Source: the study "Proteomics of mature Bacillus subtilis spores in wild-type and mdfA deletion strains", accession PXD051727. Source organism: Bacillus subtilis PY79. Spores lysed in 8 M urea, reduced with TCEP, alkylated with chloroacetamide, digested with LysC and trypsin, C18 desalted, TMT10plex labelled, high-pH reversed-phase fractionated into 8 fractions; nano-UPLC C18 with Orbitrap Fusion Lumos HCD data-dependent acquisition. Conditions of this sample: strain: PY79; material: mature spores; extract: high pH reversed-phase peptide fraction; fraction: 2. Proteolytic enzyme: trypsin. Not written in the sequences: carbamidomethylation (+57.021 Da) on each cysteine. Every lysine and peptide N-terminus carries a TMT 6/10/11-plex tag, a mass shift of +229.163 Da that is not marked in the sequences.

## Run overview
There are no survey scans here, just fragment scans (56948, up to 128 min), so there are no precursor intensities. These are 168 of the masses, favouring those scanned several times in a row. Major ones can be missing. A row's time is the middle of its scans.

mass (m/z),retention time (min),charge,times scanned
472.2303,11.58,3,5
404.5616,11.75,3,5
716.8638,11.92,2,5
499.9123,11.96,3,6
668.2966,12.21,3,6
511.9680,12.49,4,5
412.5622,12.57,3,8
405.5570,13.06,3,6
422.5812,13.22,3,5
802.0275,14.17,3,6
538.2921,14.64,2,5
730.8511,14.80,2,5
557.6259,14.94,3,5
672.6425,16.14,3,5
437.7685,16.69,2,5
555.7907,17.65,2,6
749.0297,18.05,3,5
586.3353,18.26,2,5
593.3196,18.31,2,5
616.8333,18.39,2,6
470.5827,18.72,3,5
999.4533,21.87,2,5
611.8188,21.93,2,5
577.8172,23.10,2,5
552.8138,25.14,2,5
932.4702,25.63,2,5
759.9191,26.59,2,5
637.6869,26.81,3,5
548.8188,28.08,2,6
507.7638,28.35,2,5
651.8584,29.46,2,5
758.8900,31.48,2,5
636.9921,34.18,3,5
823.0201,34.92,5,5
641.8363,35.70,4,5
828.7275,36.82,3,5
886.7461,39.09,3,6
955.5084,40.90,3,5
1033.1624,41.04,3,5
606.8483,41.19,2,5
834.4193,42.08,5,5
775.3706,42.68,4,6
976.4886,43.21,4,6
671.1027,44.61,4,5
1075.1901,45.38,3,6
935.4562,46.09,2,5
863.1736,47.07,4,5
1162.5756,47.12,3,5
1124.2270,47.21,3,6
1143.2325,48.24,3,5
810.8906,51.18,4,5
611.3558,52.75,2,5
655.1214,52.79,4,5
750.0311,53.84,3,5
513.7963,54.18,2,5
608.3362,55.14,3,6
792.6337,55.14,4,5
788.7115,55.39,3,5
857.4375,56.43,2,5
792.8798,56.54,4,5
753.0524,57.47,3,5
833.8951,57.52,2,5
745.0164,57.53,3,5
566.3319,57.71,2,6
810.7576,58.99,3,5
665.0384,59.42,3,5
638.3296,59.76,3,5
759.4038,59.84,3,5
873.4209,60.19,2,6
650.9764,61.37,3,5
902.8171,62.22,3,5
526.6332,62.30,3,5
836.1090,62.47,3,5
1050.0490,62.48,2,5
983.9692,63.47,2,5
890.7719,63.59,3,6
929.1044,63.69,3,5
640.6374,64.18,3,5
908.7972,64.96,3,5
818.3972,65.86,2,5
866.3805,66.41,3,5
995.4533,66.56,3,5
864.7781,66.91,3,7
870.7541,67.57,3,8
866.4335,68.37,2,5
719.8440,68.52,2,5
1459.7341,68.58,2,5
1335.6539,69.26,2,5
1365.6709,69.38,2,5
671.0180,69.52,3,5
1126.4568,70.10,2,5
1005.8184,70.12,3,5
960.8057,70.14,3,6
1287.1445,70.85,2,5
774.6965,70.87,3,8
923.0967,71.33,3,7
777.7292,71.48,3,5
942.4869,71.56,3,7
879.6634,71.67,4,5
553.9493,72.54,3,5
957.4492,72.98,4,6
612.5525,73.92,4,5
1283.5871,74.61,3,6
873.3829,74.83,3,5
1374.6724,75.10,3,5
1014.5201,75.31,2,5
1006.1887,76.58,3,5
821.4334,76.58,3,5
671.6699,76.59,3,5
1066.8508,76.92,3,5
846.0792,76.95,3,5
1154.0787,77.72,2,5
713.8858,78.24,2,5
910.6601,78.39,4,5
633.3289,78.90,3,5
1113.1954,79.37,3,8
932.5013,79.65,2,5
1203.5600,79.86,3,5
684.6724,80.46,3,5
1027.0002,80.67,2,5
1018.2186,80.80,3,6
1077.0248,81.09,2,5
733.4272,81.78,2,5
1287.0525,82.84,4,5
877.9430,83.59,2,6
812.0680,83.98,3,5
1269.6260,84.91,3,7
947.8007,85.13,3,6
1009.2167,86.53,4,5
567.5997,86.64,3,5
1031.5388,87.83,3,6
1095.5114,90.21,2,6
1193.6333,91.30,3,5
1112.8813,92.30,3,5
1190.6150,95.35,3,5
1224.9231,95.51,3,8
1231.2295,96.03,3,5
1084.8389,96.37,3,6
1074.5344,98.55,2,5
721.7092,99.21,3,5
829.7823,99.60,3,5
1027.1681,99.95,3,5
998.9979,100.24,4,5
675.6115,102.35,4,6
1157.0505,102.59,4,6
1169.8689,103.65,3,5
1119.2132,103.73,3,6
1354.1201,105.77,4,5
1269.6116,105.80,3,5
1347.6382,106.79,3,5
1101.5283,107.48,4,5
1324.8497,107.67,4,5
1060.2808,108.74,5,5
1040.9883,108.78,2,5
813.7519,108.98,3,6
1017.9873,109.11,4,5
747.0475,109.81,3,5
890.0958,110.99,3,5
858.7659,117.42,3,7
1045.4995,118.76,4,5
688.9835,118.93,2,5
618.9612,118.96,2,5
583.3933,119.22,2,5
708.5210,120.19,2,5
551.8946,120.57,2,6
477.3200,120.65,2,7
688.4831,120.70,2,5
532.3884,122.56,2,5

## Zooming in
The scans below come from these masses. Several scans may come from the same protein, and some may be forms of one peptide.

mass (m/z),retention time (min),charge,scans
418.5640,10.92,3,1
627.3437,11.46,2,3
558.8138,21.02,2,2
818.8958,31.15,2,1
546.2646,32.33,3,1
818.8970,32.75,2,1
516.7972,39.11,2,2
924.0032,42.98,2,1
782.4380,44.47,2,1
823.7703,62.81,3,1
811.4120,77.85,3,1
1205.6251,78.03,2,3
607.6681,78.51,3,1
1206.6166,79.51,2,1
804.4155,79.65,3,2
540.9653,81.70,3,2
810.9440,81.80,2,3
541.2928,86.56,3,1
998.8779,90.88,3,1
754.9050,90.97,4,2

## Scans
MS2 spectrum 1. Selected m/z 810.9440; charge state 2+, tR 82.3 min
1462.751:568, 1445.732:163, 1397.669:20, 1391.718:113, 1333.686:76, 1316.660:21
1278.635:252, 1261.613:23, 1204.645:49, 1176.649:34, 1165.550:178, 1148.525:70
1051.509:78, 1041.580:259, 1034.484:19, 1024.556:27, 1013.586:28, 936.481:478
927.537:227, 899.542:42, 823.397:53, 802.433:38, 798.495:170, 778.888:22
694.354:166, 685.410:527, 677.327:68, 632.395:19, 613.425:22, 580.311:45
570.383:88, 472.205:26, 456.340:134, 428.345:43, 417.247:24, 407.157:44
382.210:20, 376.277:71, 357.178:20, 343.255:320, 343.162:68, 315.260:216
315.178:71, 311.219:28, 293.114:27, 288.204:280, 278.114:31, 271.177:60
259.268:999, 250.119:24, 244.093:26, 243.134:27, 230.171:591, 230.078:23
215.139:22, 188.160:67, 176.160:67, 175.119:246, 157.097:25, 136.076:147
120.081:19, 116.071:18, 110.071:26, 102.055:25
Proposed peptide: LINDLENYELR (99%)
Peak annotations:
- immonium E, 102.055
- immonium Y, 136.076
- y1, 175.119
- LE-CO internal, 215.139
- ND internal, 230.078
- intact tag, 230.171
- LE internal, 243.134
- EN internal, 244.093
- NY-CO internal, 250.119
- y2-NH3, 271.177
- NY internal, 278.114
- y2, 288.204
- YE internal, 293.114
- a1, 315.260
- IND internal, 343.162
- b1, 343.255
- LEN internal, 357.178
- ENY internal, 407.157
- y3, 417.247
- a2, 428.345
- b2, 456.340
- NDLE internal, 472.205
- b3, 570.383
- y4, 580.311
- y5-NH3, 677.327
- b4, 685.410
- y5, 694.354
- b5, 798.495
- parent-NH3++, 802.433
- y6, 823.397
- a6, 899.542
- b6, 927.537
- y7, 936.481
- a7, 1013.586
- b7-NH3, 1024.556
- y8-NH3, 1034.484
- b7, 1041.580
- y8, 1051.509
- y9-NH3, 1148.525
- y9, 1165.550
- a8, 1176.649
- b8, 1204.645
- y10-NH3, 1261.613
- y10, 1278.635
- b9-NH3, 1316.660
- b9, 1333.686

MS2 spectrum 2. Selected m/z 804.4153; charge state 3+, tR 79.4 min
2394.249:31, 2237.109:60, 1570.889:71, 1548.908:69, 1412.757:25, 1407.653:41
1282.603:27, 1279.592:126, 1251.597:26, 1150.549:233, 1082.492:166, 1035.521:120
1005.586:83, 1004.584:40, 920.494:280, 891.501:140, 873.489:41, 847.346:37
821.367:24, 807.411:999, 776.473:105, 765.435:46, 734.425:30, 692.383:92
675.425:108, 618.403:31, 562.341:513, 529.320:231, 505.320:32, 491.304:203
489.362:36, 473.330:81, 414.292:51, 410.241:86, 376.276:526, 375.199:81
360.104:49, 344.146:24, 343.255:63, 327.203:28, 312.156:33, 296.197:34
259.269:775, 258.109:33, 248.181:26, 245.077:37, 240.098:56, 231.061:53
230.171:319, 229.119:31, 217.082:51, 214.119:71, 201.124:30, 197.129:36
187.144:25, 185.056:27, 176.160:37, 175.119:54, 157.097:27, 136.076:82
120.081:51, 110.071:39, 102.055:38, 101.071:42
Proposed peptide: LADYDIN[Deamidated]DEQLDTIADK (99%)
Peak annotations:
- immonium Q, 101.071
- immonium E, 102.055
- immonium Y, 136.076
- DI-CO internal, 201.124
- DT internal, 217.082
- DI internal, 229.119
- intact tag, 230.171
- N[Deamidated]D internal, 231.061
- EQ-H2O internal, 240.098
- DE internal, 245.077
- EQ internal, 258.109
- b1, 343.255
- DIN[Deamidated] internal, 344.146
- N[Deamidated]DE internal, 360.104
- y1, 376.276
- b2, 414.292
- y2, 491.304
- b3, 529.320
- y3, 562.341
- y4, 675.425
- b4, 692.383
- y5, 776.473
- b5, 807.411
- y6-H2O, 873.489
- y6, 891.501
- b6, 920.494
- y7, 1004.584
- b7, 1035.521
- b8, 1150.549
- a9, 1251.597
- b9, 1279.592
- b10, 1407.653

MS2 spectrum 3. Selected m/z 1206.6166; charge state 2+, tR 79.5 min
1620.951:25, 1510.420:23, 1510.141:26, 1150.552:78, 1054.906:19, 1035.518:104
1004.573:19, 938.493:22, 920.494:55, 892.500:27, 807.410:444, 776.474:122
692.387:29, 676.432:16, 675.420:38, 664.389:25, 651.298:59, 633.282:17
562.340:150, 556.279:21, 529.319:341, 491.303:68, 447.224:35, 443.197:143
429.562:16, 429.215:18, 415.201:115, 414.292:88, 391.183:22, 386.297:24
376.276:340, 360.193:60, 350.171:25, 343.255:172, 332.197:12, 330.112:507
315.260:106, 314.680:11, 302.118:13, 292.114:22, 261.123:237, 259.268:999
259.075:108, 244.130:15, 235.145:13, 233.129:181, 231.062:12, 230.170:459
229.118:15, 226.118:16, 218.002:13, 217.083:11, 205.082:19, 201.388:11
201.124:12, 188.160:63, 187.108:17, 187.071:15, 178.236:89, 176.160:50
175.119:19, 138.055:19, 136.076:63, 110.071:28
Proposed peptide: LADYDIN[Deamidated]DEQLDTIADK selected as M+1 (90%)
Peak annotations:
- immonium Y, 136.076
- intact tag, 230.170
- a1, 315.260
- b1, 343.255
- y1, 376.276
- a2, 386.297
- b2, 414.292
- y2, 491.303
- b3, 529.319
- y3, 562.340
- a4, 664.389
- y4, 675.420
- b4, 692.387
- y5, 776.474
- b5, 807.410
- a6, 892.500
- b6, 920.494
- b7, 1035.518
- b8, 1150.552

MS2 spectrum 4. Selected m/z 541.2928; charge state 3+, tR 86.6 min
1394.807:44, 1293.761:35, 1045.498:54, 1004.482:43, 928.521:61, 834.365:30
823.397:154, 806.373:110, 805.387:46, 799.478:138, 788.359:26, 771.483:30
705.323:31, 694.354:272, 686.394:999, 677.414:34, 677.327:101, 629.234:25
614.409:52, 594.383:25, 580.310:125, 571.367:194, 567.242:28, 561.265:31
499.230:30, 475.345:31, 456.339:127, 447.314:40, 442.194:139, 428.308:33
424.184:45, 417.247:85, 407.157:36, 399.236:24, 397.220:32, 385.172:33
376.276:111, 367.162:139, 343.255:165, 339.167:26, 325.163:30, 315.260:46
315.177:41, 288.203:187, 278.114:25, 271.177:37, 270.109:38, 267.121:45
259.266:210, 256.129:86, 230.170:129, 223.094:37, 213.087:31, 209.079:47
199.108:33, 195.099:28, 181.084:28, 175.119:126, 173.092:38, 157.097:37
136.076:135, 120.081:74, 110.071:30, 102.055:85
Against scan 1, the neutral mass is about 0.98 Da heavier. Shared peaks include scan 1's b1, b2, y1, y2, y3, y4, y5 and y6. Shifted by that mass: scan 1's b3 to 571.367, b4 to 686.394, b5 to 799.478, b6 to 928.521.
Proposed peptide: LIN[Deamidated]DLENYELR (99%)
Peak annotations:
- immonium E, 102.055
- immonium Y, 136.076
- y1, 175.119
- intact tag, 230.170
- y2-NH3, 271.177
- NY internal, 278.114
- y2, 288.203
- a1, 315.260
- y5-NH3++, 339.167
- b1, 343.255
- y3-H2O, 399.236
- ENY internal, 407.157
- y3, 417.247
- b2, 456.339
- b3, 571.367
- y4, 580.310
- y5-NH3, 677.327
- b4, 686.394
- y5, 694.354
- a5, 771.483
- b5, 799.478
- y6-H2O, 805.387
- y6-NH3, 806.373
- y6, 823.397
- b6, 928.521

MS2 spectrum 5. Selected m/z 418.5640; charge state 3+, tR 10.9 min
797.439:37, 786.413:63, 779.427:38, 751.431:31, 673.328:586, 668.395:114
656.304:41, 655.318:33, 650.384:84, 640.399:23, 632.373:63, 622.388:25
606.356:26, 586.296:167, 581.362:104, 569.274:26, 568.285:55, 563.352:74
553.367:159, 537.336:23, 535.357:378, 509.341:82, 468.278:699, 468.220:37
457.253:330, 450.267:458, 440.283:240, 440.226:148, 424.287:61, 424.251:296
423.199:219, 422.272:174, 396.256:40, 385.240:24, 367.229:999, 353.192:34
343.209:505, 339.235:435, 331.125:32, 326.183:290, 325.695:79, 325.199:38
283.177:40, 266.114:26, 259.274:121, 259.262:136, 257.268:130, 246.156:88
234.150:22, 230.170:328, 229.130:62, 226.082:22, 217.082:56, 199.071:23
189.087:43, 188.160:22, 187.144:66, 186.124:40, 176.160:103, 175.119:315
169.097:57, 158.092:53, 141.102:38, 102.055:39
Proposed peptide: HTLSENPAR (99%)
Peak annotations:
- immonium E, 102.055
- PA-CO internal, 141.102
- y1-NH3, 158.092
- PA internal, 169.097
- y1, 175.119
- SE-CO internal, 189.087
- SE-H2O internal, 199.071
- SE internal, 217.082
- y4++, 229.130
- intact tag, 230.170
- y2, 246.156
- y3-H2O, 325.199
- b4-H2O++, 325.695
- y3-NH3, 326.183
- SEN internal, 331.125
- a1, 339.235
- y3, 343.209
- b1, 367.229
- y4-NH3, 440.226
- a2, 440.283
- b2-H2O, 450.267
- y4, 457.253
- b2, 468.278
- a3, 553.367
- b3-H2O, 563.352
- y5-H2O, 568.285
- y5-NH3, 569.274
- b3, 581.362
- y5, 586.296
- a4, 640.399
- b4-H2O, 650.384
- y6-H2O, 655.318
- y6-NH3, 656.304
- b4, 668.395
- y6, 673.328
- b5-H2O, 779.427
- y7, 786.413
- b5, 797.439

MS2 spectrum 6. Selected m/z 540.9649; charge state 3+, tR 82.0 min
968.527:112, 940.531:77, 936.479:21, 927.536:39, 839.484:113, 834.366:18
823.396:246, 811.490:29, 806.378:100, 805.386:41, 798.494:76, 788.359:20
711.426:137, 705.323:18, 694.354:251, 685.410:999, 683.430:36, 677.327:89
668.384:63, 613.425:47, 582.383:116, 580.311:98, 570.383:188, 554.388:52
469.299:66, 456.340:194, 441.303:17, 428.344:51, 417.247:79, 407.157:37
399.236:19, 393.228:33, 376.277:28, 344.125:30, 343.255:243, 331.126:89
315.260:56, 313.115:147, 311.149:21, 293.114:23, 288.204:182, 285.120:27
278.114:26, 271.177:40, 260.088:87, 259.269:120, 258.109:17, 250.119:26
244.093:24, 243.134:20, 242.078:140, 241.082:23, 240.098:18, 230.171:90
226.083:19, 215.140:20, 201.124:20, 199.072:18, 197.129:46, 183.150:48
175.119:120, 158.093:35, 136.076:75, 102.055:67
The same neutral mass as scan 1, in a different charge state and at about the same time. The peaks in common include that scan's b6, y1, y2, y3, y4, y5, y6 and y7.
Proposed peptide: LINDLENYELR (99%)
Peak annotations:
- immonium E, 102.055
- immonium Y, 136.076
- y1-NH3, 158.093
- y1, 175.119
- LE-CO internal, 215.140
- EN-H2O internal, 226.083
- intact tag, 230.171
- LE internal, 243.134
- EN internal, 244.093
- NY-CO internal, 250.119
- y2-NH3, 271.177
- NY internal, 278.114
- y2, 288.204
- YE internal, 293.114
- a1, 315.260
- b1, 343.255
- y3-H2O, 399.236
- ENY internal, 407.157
- y3, 417.247
- a2, 428.344
- b2, 456.340
- b3, 570.383
- y4, 580.311
- b4-NH3, 668.384
- y5-NH3, 677.327
- b4, 685.410
- y5, 694.354
- b5, 798.494
- y6-H2O, 805.386
- y6, 823.396
- b6, 927.536
- y7, 936.479

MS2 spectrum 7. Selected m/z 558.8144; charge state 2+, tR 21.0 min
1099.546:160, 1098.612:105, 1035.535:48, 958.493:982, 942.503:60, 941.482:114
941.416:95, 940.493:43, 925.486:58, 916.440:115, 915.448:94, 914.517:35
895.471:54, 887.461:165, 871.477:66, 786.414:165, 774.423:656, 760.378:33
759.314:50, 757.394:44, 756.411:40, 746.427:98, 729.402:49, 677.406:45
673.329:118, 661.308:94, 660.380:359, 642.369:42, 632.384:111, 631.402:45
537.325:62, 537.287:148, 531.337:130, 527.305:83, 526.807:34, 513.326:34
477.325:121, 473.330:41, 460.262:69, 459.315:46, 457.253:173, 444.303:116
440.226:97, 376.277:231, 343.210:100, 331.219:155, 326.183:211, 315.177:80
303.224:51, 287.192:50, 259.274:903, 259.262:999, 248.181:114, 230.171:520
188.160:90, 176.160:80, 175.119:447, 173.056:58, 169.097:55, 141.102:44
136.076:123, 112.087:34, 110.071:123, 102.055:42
Against scan 5, the neutral mass is about 137.06 Da lighter. Recurring here: scan 5's y1, y3, y4, y6 and y7. Moved by the same mass: scan 5's b2 to 331.219 (b1 here), b3 to 444.303 (b2 here), b4 to 531.337 (b3 here), b5 to 660.380 (b4 here).
Proposed peptide: TLSENPAR (99%)
Peak annotations:
- immonium E, 102.055
- immonium R-NH3, 112.087
- y1, 175.119
- intact tag, 230.171
- a1, 303.224
- y3-NH3, 326.183
- b1, 331.219
- y3, 343.210
- y4-NH3, 440.226
- b2, 444.303
- y4, 457.253
- b3-H2O, 513.326
- b3, 531.337
- a4, 632.384
- b4-H2O, 642.369
- b4, 660.380
- y6, 673.329
- a5, 746.427
- b5-H2O, 756.411
- b5-NH3, 757.394
- b5, 774.423
- y7, 786.414
- b6, 871.477
- b7-NH3, 925.486

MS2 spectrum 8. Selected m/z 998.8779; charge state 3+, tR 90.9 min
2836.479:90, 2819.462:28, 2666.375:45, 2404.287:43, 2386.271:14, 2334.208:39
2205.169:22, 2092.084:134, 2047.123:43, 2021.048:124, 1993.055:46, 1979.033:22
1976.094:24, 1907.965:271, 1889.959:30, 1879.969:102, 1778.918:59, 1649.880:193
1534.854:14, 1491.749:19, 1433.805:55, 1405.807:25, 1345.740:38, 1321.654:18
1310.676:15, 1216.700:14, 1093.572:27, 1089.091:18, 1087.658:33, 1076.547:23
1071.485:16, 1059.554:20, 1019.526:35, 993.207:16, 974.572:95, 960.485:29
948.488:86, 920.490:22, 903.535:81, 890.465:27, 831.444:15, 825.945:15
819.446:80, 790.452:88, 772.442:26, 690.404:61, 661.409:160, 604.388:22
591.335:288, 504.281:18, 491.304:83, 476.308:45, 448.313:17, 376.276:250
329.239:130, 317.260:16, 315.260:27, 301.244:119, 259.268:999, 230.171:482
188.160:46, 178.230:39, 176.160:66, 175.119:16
Proposed peptide: VFDVEEAGKTDEEIALEGIDK (99%)
Peak annotations:
- intact tag, 230.171
- a1, 301.244
- b1, 329.239
- y1, 376.276
- a2, 448.313
- b2, 476.308
- y2, 491.304
- b3, 591.335
- y3, 604.388
- y4, 661.409
- b4, 690.404
- y5-H2O, 772.442
- y5, 790.452
- b5, 819.446
- y6, 903.535
- a6, 920.490
- b6, 948.488
- y7, 974.572
- parent-NH3+++, 993.207
- b7, 1019.526
- b8, 1076.547
- y8, 1087.658
- y9, 1216.700
- y10, 1345.740
- a9, 1405.807
- b9, 1433.805
- b10, 1534.854
- b11, 1649.880
- b12, 1778.918
- a13, 1879.969
- b13-H2O, 1889.959
- b13, 1907.965
- y14, 1976.094
- a14, 1993.055
- b14, 2021.048
- y15, 2047.123
- b15, 2092.084
- b16, 2205.169
- b17, 2334.208
- y18-H2O, 2386.271
- y18, 2404.287
- y20, 2666.375

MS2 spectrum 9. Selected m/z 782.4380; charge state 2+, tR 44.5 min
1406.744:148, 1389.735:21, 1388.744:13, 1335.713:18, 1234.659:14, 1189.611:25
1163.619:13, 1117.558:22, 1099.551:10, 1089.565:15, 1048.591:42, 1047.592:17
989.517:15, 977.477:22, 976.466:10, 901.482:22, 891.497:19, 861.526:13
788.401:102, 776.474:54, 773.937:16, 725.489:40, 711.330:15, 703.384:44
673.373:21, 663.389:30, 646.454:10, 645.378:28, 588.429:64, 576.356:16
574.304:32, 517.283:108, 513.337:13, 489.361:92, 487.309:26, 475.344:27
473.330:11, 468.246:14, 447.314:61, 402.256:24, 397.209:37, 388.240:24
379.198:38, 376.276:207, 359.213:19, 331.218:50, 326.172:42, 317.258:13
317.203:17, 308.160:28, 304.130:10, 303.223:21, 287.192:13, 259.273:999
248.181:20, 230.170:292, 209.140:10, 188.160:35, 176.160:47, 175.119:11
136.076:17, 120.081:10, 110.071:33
Proposed peptide: TADGVDLSEAK (99%)
Peak annotations:
- intact tag, 230.170
- a1, 303.223
- b1, 331.218
- y1, 376.276
- b2, 402.256
- y2, 447.314
- b3, 517.283
- b4, 574.304
- y3, 576.356
- y4-H2O, 645.378
- y4, 663.389
- b5, 673.373
- y5, 776.474
- b6, 788.401
- y6, 891.497
- b7, 901.482
- y8, 1047.592
- b9-H2O, 1099.551
- b9, 1117.558
Probable co-eluting peptide: SAVTDSEGIVK/2 at m/z 782.45, with b2 388.240, y2 475.344, b3 487.309, y3 588.429, b5 703.384, y6 861.526, b9 1089.565

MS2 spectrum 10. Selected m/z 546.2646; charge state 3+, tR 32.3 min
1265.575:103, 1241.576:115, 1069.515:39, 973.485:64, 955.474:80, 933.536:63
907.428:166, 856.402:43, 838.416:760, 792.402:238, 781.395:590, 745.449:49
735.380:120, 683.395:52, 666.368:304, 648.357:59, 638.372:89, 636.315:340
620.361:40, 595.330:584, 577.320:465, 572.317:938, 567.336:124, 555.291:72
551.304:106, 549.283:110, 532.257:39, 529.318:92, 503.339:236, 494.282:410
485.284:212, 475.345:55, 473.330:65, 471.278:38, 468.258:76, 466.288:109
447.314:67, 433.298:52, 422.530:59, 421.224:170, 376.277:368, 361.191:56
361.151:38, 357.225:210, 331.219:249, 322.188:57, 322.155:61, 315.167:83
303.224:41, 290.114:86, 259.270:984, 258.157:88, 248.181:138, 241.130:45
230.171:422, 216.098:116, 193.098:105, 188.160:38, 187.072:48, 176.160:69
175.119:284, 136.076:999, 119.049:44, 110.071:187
Proposed peptide: TYTADGYSQVM[Oxidation]R (99%)
Peak annotations:
- immonium Y, 136.076
- y1, 175.119
- AD internal, 187.072
- SQ internal, 216.098
- intact tag, 230.171
- y2-CH4SO, 258.157
- a1, 303.224
- SQV internal, 315.167
- y2, 322.155
- b1, 331.219
- y3-CH4SO, 357.225
- y3, 421.224
- a2, 466.288
- y4-CH4SO, 485.284
- b2, 494.282
- y4-NH3, 532.257
- y4, 549.283
- a3, 567.336
- y5-CH4SO, 572.317
- b3-H2O, 577.320
- b3, 595.330
- y5, 636.315
- a4, 638.372
- b4-H2O, 648.357
- b4, 666.368
- y6-CH4SO, 735.380
- b5, 781.395
- y7-CH4SO, 792.402
- b6, 838.416
- y7, 856.402
- y8-CH4SO, 907.428

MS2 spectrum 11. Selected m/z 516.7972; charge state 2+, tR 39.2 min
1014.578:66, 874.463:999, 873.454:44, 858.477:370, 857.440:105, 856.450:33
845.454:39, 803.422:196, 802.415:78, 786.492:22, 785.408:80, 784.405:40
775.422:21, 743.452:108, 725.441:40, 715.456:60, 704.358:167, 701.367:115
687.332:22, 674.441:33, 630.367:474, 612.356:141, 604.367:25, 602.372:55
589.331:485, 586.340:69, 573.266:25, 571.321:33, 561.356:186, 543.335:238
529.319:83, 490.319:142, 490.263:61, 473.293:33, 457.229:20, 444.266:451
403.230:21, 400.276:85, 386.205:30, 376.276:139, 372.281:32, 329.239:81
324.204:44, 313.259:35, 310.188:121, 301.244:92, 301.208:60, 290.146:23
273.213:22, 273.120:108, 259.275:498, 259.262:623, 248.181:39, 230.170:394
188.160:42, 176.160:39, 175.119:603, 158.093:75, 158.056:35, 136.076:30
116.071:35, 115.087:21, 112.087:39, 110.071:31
Proposed peptide: VDVSIDR (99%)
Peak annotations:
- immonium R-NH3, 112.087
- y1-NH3, 158.093
- y1, 175.119
- intact tag, 230.170
- y2-NH3, 273.120
- y2, 290.146
- a1, 301.244
- b1, 329.239
- y3-NH3, 386.205
- y3, 403.230
- b2, 444.266
- y4, 490.263
- b3, 543.335
- y5-H2O, 571.321
- y5, 589.331
- a4, 602.372
- b4-H2O, 612.356
- b4, 630.367
- y6-NH3, 687.332
- y6, 704.358
- a5, 715.456
- b5-H2O, 725.441
- b5, 743.452
- b6, 858.477

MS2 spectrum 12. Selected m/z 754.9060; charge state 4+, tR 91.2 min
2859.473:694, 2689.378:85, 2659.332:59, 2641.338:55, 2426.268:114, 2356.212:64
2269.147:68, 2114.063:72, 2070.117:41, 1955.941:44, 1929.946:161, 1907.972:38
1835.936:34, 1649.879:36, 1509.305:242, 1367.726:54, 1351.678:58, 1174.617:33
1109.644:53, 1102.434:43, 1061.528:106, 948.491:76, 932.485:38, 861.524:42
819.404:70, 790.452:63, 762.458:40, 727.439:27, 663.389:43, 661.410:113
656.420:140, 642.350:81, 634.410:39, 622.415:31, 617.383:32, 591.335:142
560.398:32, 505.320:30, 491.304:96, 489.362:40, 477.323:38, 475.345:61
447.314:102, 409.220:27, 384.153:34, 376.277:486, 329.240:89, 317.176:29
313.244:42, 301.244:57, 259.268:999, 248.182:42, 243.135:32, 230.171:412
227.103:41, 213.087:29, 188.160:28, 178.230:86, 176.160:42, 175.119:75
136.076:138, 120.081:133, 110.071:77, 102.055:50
Against scan 8, this peptide measures about 21.98 Da heavier. Shared peaks include that scan's b1, b3, b6, b11, y1, y2, y4 and y5. Shifted by that mass: scan 8's b13 to 1929.946, b15 to 2114.063, b17 to 2356.212, y10 to 1367.726, y18 to 2426.268.
Proposed peptide: VFDVEEAGKTDEEIALEGIDK + a sodium ion in place of a proton (+21.982 Da) (site open) (90%)
Peak annotations:
- immonium E, 102.055
- immonium F, 120.081
- intact tag, 230.171
- a1, 301.244
- b1, 329.240
- y1, 376.277
- y2, 491.304
- b3, 591.335
- y4, 661.410
- y5, 790.452
- b6, 948.491
- y10, 1367.726
- b11, 1649.879
- b13, 1929.946
- b15, 2114.063
- b17, 2356.212
- y18, 2426.268
- b20, 2641.338

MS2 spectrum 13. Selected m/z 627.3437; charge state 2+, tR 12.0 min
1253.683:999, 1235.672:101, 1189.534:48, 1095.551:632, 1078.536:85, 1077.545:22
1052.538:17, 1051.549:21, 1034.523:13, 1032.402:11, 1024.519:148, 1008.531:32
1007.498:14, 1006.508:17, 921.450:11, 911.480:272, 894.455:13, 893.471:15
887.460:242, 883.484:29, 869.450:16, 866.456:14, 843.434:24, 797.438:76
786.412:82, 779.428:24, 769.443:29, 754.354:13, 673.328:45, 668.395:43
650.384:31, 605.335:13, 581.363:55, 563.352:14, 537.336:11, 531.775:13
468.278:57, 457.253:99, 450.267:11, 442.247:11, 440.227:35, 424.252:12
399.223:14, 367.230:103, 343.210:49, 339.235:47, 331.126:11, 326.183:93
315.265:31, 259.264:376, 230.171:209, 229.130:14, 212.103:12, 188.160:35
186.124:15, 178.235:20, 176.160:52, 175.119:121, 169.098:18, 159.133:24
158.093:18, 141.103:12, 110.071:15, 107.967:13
The same neutral mass as scan 5, in a different charge state. The peaks in common include scan 5's b4, b5, y1, y3, y4, y4++, y6 and y7.
Proposed peptide: HTLSENPAR (99%)
Peak annotations:
- immonium H, 110.071
- y1-NH3, 158.093
- y1, 175.119
- y4++, 229.130
- intact tag, 230.171
- y3-NH3, 326.183
- SEN internal, 331.126
- a1, 339.235
- y3, 343.210
- b1, 367.230
- b5++, 399.223
- y4-NH3, 440.227
- b2-H2O, 450.267
- y4, 457.253
- b2, 468.278
- b8-NH3++, 531.775
- b3-H2O, 563.352
- b3, 581.363
- b4-H2O, 650.384
- b4, 668.395
- y6, 673.328
- a5, 769.443
- b5-H2O, 779.428
- y7, 786.412
- b5, 797.438
- y8-H2O, 869.450
- a6, 883.484
- y8, 887.460
- b6-H2O, 893.471
- b6-NH3, 894.455
- b6, 911.480
- b7, 1008.531
- parent, 1253.683

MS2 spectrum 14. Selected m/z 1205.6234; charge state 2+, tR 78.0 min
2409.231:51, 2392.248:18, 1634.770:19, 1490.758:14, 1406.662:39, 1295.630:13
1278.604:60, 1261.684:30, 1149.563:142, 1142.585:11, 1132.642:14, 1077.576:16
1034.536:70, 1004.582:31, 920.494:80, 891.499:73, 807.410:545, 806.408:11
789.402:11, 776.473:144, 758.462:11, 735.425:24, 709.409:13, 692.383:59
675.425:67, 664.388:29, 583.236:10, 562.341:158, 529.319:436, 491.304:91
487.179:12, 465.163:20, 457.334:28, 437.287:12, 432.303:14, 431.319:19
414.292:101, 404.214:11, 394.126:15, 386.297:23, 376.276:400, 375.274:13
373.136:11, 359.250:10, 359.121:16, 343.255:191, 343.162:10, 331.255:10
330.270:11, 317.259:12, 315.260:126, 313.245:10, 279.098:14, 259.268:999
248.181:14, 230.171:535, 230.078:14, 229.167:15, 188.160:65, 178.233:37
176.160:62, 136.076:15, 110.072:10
Compared with scan 2, the neutral mass is about 0.99 Da lighter. Shared peaks include scan 2's b6, y1, y2, y3, y4, y5, y6 and y7. Shifted by that mass: that scan's b7 to 1034.536, b8 to 1149.563, b9 to 1278.604, b10 to 1406.662.
Proposed peptide: LADYDINDEQLDTIADK (99%)
Peak annotations:
- immonium Y, 136.076
- ND internal, 230.078
- intact tag, 230.171
- DY internal, 279.098
- a1, 315.260
- DIN internal, 343.162
- b1, 343.255
- NDE internal, 359.121
- y1-NH3, 359.250
- DEQ internal, 373.136
- y1, 376.276
- a2, 386.297
- DYD internal, 394.126
- b2, 414.292
- ADYD internal, 465.163
- NDEQ internal, 487.179
- y2, 491.304
- b3, 529.319
- y3, 562.341
- a4, 664.388
- y4, 675.425
- b4, 692.383
- y5-H2O, 758.462
- y5, 776.473
- b5-H2O, 789.402
- b5, 807.410
- y6, 891.499
- b6, 920.494
- y7, 1004.582
- b7, 1034.536
- y8, 1132.642
- b8, 1149.563
- y9, 1261.684
- b9, 1278.604
- b10, 1406.662
- y11, 1490.758
- b12, 1634.770

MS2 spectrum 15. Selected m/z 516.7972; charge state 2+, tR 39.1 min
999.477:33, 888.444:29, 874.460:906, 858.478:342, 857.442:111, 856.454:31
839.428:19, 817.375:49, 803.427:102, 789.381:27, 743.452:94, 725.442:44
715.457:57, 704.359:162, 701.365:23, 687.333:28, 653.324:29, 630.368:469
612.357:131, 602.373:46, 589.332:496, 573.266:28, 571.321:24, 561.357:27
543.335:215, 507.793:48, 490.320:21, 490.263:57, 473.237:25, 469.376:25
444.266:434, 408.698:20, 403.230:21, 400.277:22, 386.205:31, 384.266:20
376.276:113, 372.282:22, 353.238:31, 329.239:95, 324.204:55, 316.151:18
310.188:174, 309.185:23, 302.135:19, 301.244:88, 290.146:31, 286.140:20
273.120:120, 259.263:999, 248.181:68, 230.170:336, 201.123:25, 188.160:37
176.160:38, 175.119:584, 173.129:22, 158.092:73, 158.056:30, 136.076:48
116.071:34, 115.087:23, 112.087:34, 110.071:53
The same precursor as scan 11 and at about the same time. Shared peaks include that scan's b5, b6, y1, y2, y3, y4, y5 and y6.
Proposed peptide: VDVSIDR (99%)
Peak annotations:
- immonium R-NH3, 112.087
- y1-NH3, 158.092
- SI-CO internal, 173.129
- y1, 175.119
- SI internal, 201.123
- intact tag, 230.170
- y2-NH3, 273.120
- y2, 290.146
- a1, 301.244
- DVS internal, 302.135
- SID internal, 316.151
- b1, 329.239
- y3-NH3, 386.205
- y3, 403.230
- b2, 444.266
- y4-NH3, 473.237
- y4, 490.263
- parent-H2O++, 507.793
- b3, 543.335
- y5-H2O, 571.321
- y5, 589.332
- a4, 602.373
- b4-H2O, 612.357
- b4, 630.368
- y6-NH3, 687.333
- y6, 704.359
- a5, 715.457
- b5-H2O, 725.442
- b5, 743.452
- b6, 858.478

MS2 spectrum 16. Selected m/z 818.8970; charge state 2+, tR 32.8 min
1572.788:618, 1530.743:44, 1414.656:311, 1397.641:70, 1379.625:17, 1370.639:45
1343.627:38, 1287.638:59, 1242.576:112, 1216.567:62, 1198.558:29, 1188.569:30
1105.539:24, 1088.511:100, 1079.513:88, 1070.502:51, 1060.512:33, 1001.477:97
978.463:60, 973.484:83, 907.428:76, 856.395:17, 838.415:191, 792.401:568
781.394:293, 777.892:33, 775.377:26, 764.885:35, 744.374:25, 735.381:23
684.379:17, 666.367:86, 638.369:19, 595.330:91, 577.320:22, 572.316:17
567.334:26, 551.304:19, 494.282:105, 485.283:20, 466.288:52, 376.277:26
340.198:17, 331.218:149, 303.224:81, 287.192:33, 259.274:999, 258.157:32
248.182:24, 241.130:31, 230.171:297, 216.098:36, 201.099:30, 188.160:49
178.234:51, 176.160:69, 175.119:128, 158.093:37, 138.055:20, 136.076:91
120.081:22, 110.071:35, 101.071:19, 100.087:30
Same neutral mass as scan 10, at another charge and at about the same time. Shared peaks include that scan's b1, b2, b3, b4, b5, b6, y1 and y7.
Proposed peptide: TYTADGYSQVM[Oxidation]R (99%)
Peak annotations:
- immonium Q, 101.071
- immonium Y, 136.076
- y1-NH3, 158.093
- y1, 175.119
- intact tag, 230.171
- y2-CH4SO, 258.157
- a1, 303.224
- b1, 331.218
- a2, 466.288
- y4-CH4SO, 485.283
- b2, 494.282
- a3, 567.334
- y5-CH4SO, 572.316
- b3-H2O, 577.320
- b3, 595.330
- a4, 638.369
- b4, 666.367
- y6-CH4SO, 735.381
- b5, 781.394
- y7-CH4SO, 792.401
- b6, 838.415
- y7, 856.395
- y8-CH4SO, 907.428
- a7, 973.484
- y9-CH4SO, 978.463
- b7, 1001.477
- a8, 1060.512
- b8-H2O, 1070.502
- y10-CH4SO, 1079.513
- b8, 1088.511
- a9, 1188.569
- b9-H2O, 1198.558
- b9, 1216.567
- y11-CH4SO, 1242.576

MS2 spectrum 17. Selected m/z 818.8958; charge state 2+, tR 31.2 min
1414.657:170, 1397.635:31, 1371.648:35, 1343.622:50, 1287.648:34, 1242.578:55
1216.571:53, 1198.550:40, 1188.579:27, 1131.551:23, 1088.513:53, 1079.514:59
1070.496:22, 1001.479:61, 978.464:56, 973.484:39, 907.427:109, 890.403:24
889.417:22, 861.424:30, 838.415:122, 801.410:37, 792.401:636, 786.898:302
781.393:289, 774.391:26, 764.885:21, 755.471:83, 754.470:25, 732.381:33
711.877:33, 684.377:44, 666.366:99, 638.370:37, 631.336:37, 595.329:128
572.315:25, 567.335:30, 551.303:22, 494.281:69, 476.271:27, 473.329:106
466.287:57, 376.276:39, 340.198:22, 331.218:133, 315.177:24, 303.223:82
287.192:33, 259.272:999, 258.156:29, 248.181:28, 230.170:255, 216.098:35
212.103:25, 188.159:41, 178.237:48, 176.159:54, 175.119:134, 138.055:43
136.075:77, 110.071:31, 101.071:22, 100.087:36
The same precursor as scan 16, but 2 min earlier. The peaks in common include that scan's b3, b4, b5, b6, b7, b8, b9 and y1.
Proposed peptide: TYTADGYSQVM[Oxidation]R (99%)
Peak annotations:
- immonium Q, 101.071
- immonium Y, 136.075
- y1, 175.119
- intact tag, 230.170
- y2-CH4SO, 258.156
- a1, 303.223
- b1, 331.218
- a2, 466.287
- b2-H2O, 476.271
- b2, 494.281
- a3, 567.335
- y5-CH4SO, 572.315
- b3, 595.329
- a4, 638.370
- b4, 666.366
- b5, 781.393
- parent-CH4SO++, 786.898
- y7-CH4SO, 792.401
- b6, 838.415
- y8-CH4SO, 907.427
- a7, 973.484
- y9-CH4SO, 978.464
- b7, 1001.479
- b8-H2O, 1070.496
- y10-CH4SO, 1079.514
- b8, 1088.513
- a9, 1188.579
- b9-H2O, 1198.550
- b9, 1216.571
- y11-CH4SO, 1242.578

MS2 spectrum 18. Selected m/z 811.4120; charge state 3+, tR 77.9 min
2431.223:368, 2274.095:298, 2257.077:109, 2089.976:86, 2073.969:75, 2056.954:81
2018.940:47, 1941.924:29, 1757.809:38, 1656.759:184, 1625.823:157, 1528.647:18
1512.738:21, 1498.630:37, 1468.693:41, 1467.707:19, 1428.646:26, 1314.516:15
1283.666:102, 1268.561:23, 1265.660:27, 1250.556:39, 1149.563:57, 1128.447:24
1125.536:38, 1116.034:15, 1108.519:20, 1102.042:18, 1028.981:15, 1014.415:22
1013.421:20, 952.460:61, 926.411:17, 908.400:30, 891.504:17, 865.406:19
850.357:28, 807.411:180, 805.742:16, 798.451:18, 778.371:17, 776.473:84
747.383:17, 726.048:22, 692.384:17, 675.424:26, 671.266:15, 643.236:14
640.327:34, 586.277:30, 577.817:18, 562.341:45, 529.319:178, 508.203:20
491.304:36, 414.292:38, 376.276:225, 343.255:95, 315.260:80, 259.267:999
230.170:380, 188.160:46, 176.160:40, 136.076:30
Compared with scan 14, this peptide measures about 21.98 Da heavier. The peaks in common include that scan's b5, b8, y1, y2, y3, y4, y5 and y6. Shifted by that mass: scan 14's b10 to 1428.646, b12 to 1656.759, y9 to 1283.666, y11 to 1512.738.
Proposed peptide: LADYDINDEQLDTIADK with a sodium ion in place of a proton (+21.982 Da); the site is not settled (90%)
Peak annotations:
- immonium Y, 136.076
- intact tag, 230.170
- a1, 315.260
- b1, 343.255
- y1, 376.276
- b2, 414.292
- y2, 491.304
- DE[Cation:Na]QL internal, 508.203
- b3, 529.319
- y3, 562.341
- y4, 675.424
- b4, 692.384
- y5, 776.473
- parent-NH3+++, 805.742
- b5, 807.411
- y6, 891.504
- y14++, 952.460
- b8, 1149.563
- y9-H2O, 1265.660
- y9, 1283.666
- b10, 1428.646
- y11, 1512.738
- y12, 1625.823
- b12, 1656.759
- b13, 1757.809
- b15, 1941.924
- y15, 2018.940
- b16, 2056.954
- y16, 2089.976

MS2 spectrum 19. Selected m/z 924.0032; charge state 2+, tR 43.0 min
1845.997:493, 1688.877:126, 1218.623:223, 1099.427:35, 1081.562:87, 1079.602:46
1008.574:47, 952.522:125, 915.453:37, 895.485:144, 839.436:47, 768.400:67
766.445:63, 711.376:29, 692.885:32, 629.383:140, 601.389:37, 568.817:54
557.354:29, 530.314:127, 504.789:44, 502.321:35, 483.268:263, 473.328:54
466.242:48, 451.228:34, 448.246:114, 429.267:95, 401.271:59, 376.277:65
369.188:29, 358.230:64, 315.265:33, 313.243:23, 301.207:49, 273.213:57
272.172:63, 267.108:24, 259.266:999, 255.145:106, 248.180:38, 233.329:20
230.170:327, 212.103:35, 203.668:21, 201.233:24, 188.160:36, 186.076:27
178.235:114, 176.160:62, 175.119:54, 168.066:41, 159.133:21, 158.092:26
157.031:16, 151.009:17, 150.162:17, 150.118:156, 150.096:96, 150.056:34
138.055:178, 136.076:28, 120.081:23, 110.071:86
Proposed peptide: AGATVHELAGVEPNPR (99%)
Peak annotations:
- immonium H, 110.071
- y1-NH3, 158.092
- y1, 175.119
- intact tag, 230.170
- y2-NH3, 255.145
- y2, 272.172
- a1, 273.213
- b1, 301.207
- b2, 358.230
- y3-NH3, 369.188
- a3, 401.271
- b3, 429.267
- HELA internal, 451.228
- y4-NH3, 466.242
- y4, 483.268
- a4, 502.321
- b8++, 504.789
- b4, 530.314
- b10++, 568.817
- a5, 601.389
- b5, 629.383
- y6, 711.376
- b6, 766.445
- y7, 768.400
- y8, 839.436
- b7, 895.485
- y9, 952.522
- b8, 1008.574
- b9, 1079.602
- y10, 1081.562
- y11, 1218.623

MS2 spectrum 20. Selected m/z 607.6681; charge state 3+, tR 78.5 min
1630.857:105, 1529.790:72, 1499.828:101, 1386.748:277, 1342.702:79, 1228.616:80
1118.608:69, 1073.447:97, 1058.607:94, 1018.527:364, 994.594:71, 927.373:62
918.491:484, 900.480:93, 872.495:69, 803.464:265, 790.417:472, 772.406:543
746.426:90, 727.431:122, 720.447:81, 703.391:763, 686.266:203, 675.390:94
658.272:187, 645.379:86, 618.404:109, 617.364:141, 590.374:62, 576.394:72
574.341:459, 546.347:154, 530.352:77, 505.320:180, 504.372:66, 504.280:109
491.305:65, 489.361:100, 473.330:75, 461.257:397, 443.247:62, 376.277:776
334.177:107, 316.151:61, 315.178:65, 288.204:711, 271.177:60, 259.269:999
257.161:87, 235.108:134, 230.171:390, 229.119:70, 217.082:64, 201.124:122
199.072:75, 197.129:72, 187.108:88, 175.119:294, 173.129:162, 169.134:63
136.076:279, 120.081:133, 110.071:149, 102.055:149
Proposed peptide: SGSIESIDVSLTDLR (99%)
Peak annotations:
- immonium E, 102.055
- SI-CO internal, 173.129
- y1, 175.119
- VS internal, 187.108
- ES-H2O internal, 199.072
- SI internal, 201.124
- ES internal, 217.082
- ID internal, 229.119
- intact tag, 230.171
- y2-NH3, 271.177
- y2, 288.204
- SID internal, 316.151
- b3-H2O, 443.247
- b3, 461.257
- y4, 504.280
- a4, 546.347
- b4, 574.341
- y5, 617.364
- a5, 675.390
- b5, 703.391
- b6-H2O, 772.406
- b6, 790.417
- y7, 803.464
- y8-H2O, 900.480
- y8, 918.491
- b8, 1018.527
- y10, 1118.608

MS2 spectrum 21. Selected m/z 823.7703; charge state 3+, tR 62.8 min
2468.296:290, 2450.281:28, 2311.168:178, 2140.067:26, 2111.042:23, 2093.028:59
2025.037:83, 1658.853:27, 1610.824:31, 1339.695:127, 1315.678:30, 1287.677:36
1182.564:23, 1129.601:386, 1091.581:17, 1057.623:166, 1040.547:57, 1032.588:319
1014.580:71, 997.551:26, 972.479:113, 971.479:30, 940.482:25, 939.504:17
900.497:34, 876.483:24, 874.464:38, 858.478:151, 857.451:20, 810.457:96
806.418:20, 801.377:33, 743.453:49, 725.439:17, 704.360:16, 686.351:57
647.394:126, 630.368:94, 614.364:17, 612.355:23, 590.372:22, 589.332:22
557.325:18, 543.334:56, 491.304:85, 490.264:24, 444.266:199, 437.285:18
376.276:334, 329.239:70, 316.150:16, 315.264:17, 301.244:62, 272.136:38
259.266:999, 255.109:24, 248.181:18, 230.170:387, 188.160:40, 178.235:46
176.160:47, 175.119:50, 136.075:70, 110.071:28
Proposed peptide: VDVSIDRN[Deamidated]GEITEYGVDK selected as M+1 (90%)
Peak annotations:
- immonium Y, 136.075
- intact tag, 230.170
- DR internal, 272.136
- a1, 301.244
- SID internal, 316.150
- b1, 329.239
- y1, 376.276
- b2, 444.266
- y2, 491.304
- b3, 543.334
- y3, 590.372
- b4-H2O, 612.355
- b4, 630.368
- y4, 647.394
- b5-H2O, 725.439
- b5, 743.453
- y5, 810.457
- b6, 858.478
- y6, 939.504
- b7-NH3, 997.551
- b7, 1014.580
- y7, 1040.547
- b8, 1129.601
- a10, 1287.677
- b10, 1315.678
- y10, 1339.695
- y12, 1610.824
- b13, 1658.853
- y16, 2025.037
- b17, 2093.028
- y17, 2140.067
- parent, 2468.296

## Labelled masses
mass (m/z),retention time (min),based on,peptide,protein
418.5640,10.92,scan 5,HTLSENPAR,yugJ
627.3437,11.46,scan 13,HTLSENPAR,yugJ
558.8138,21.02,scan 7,TLSENPAR,yugJ
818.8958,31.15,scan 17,TYTADGYSQVM[Oxidation]R,etfA
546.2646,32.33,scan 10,TYTADGYSQVM[Oxidation]R,etfA
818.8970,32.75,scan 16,TYTADGYSQVM[Oxidation]R,etfA
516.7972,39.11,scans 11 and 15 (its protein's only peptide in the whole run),VDVSIDR,spoVAEA (rests on one peptide)
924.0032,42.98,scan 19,AGATVHELAGVEPNPR,yugJ
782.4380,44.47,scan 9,TADGVDLSEAK,etfA
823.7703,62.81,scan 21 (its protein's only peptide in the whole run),VDVSIDRN[Deamidated]GEITEYGVDK selected as M+1,spoVAEA (rests on one peptide)
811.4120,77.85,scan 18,"LADYDINDEQLDTIADK and a sodium ion in place of a proton (+21.982 Da), position not fixed by the fragments",yugJ
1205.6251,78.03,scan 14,LADYDINDEQLDTIADK,yugJ
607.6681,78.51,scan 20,SGSIESIDVSLTDLR,etfA
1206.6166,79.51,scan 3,LADYDIN[Deamidated]DEQLDTIADK selected as M+1,yugJ
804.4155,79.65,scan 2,LADYDIN[Deamidated]DEQLDTIADK,yugJ
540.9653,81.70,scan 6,LINDLENYELR,yugJ
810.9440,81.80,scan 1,LINDLENYELR,yugJ
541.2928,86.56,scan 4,LIN[Deamidated]DLENYELR,yugJ
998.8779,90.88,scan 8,VFDVEEAGKTDEEIALEGIDK,yugJ
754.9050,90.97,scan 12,"VFDVEEAGKTDEEIALEGIDK and a sodium ion in place of a proton (+21.982 Da), position not fixed by the fragments",yugJ

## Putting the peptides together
- Scans 1, 2, 3, 4, 5, 6, 7, 8, 12, 13, 14, 18 and 19: 6 peptides of Probable NADH-dependent butanol dehydrogenase 1 (yugJ, O05239). These scans cover residues 58-73, 231-241, 295-303, 311-331 and 345-361 of its 387 residues.
- Scans 9, 10, 16, 17 and 20: 3 peptides of Electron transfer flavoprotein subunit alpha (etfA, P94551). These scans cover residues 70-81, 170-184 and 194-204 of its 325 residues.
- Scans 11, 15 and 21: 2 peptides of Stage V sporulation protein AE (spoVAEA, P40870). These scans cover residues 108-125 of its 203 residues.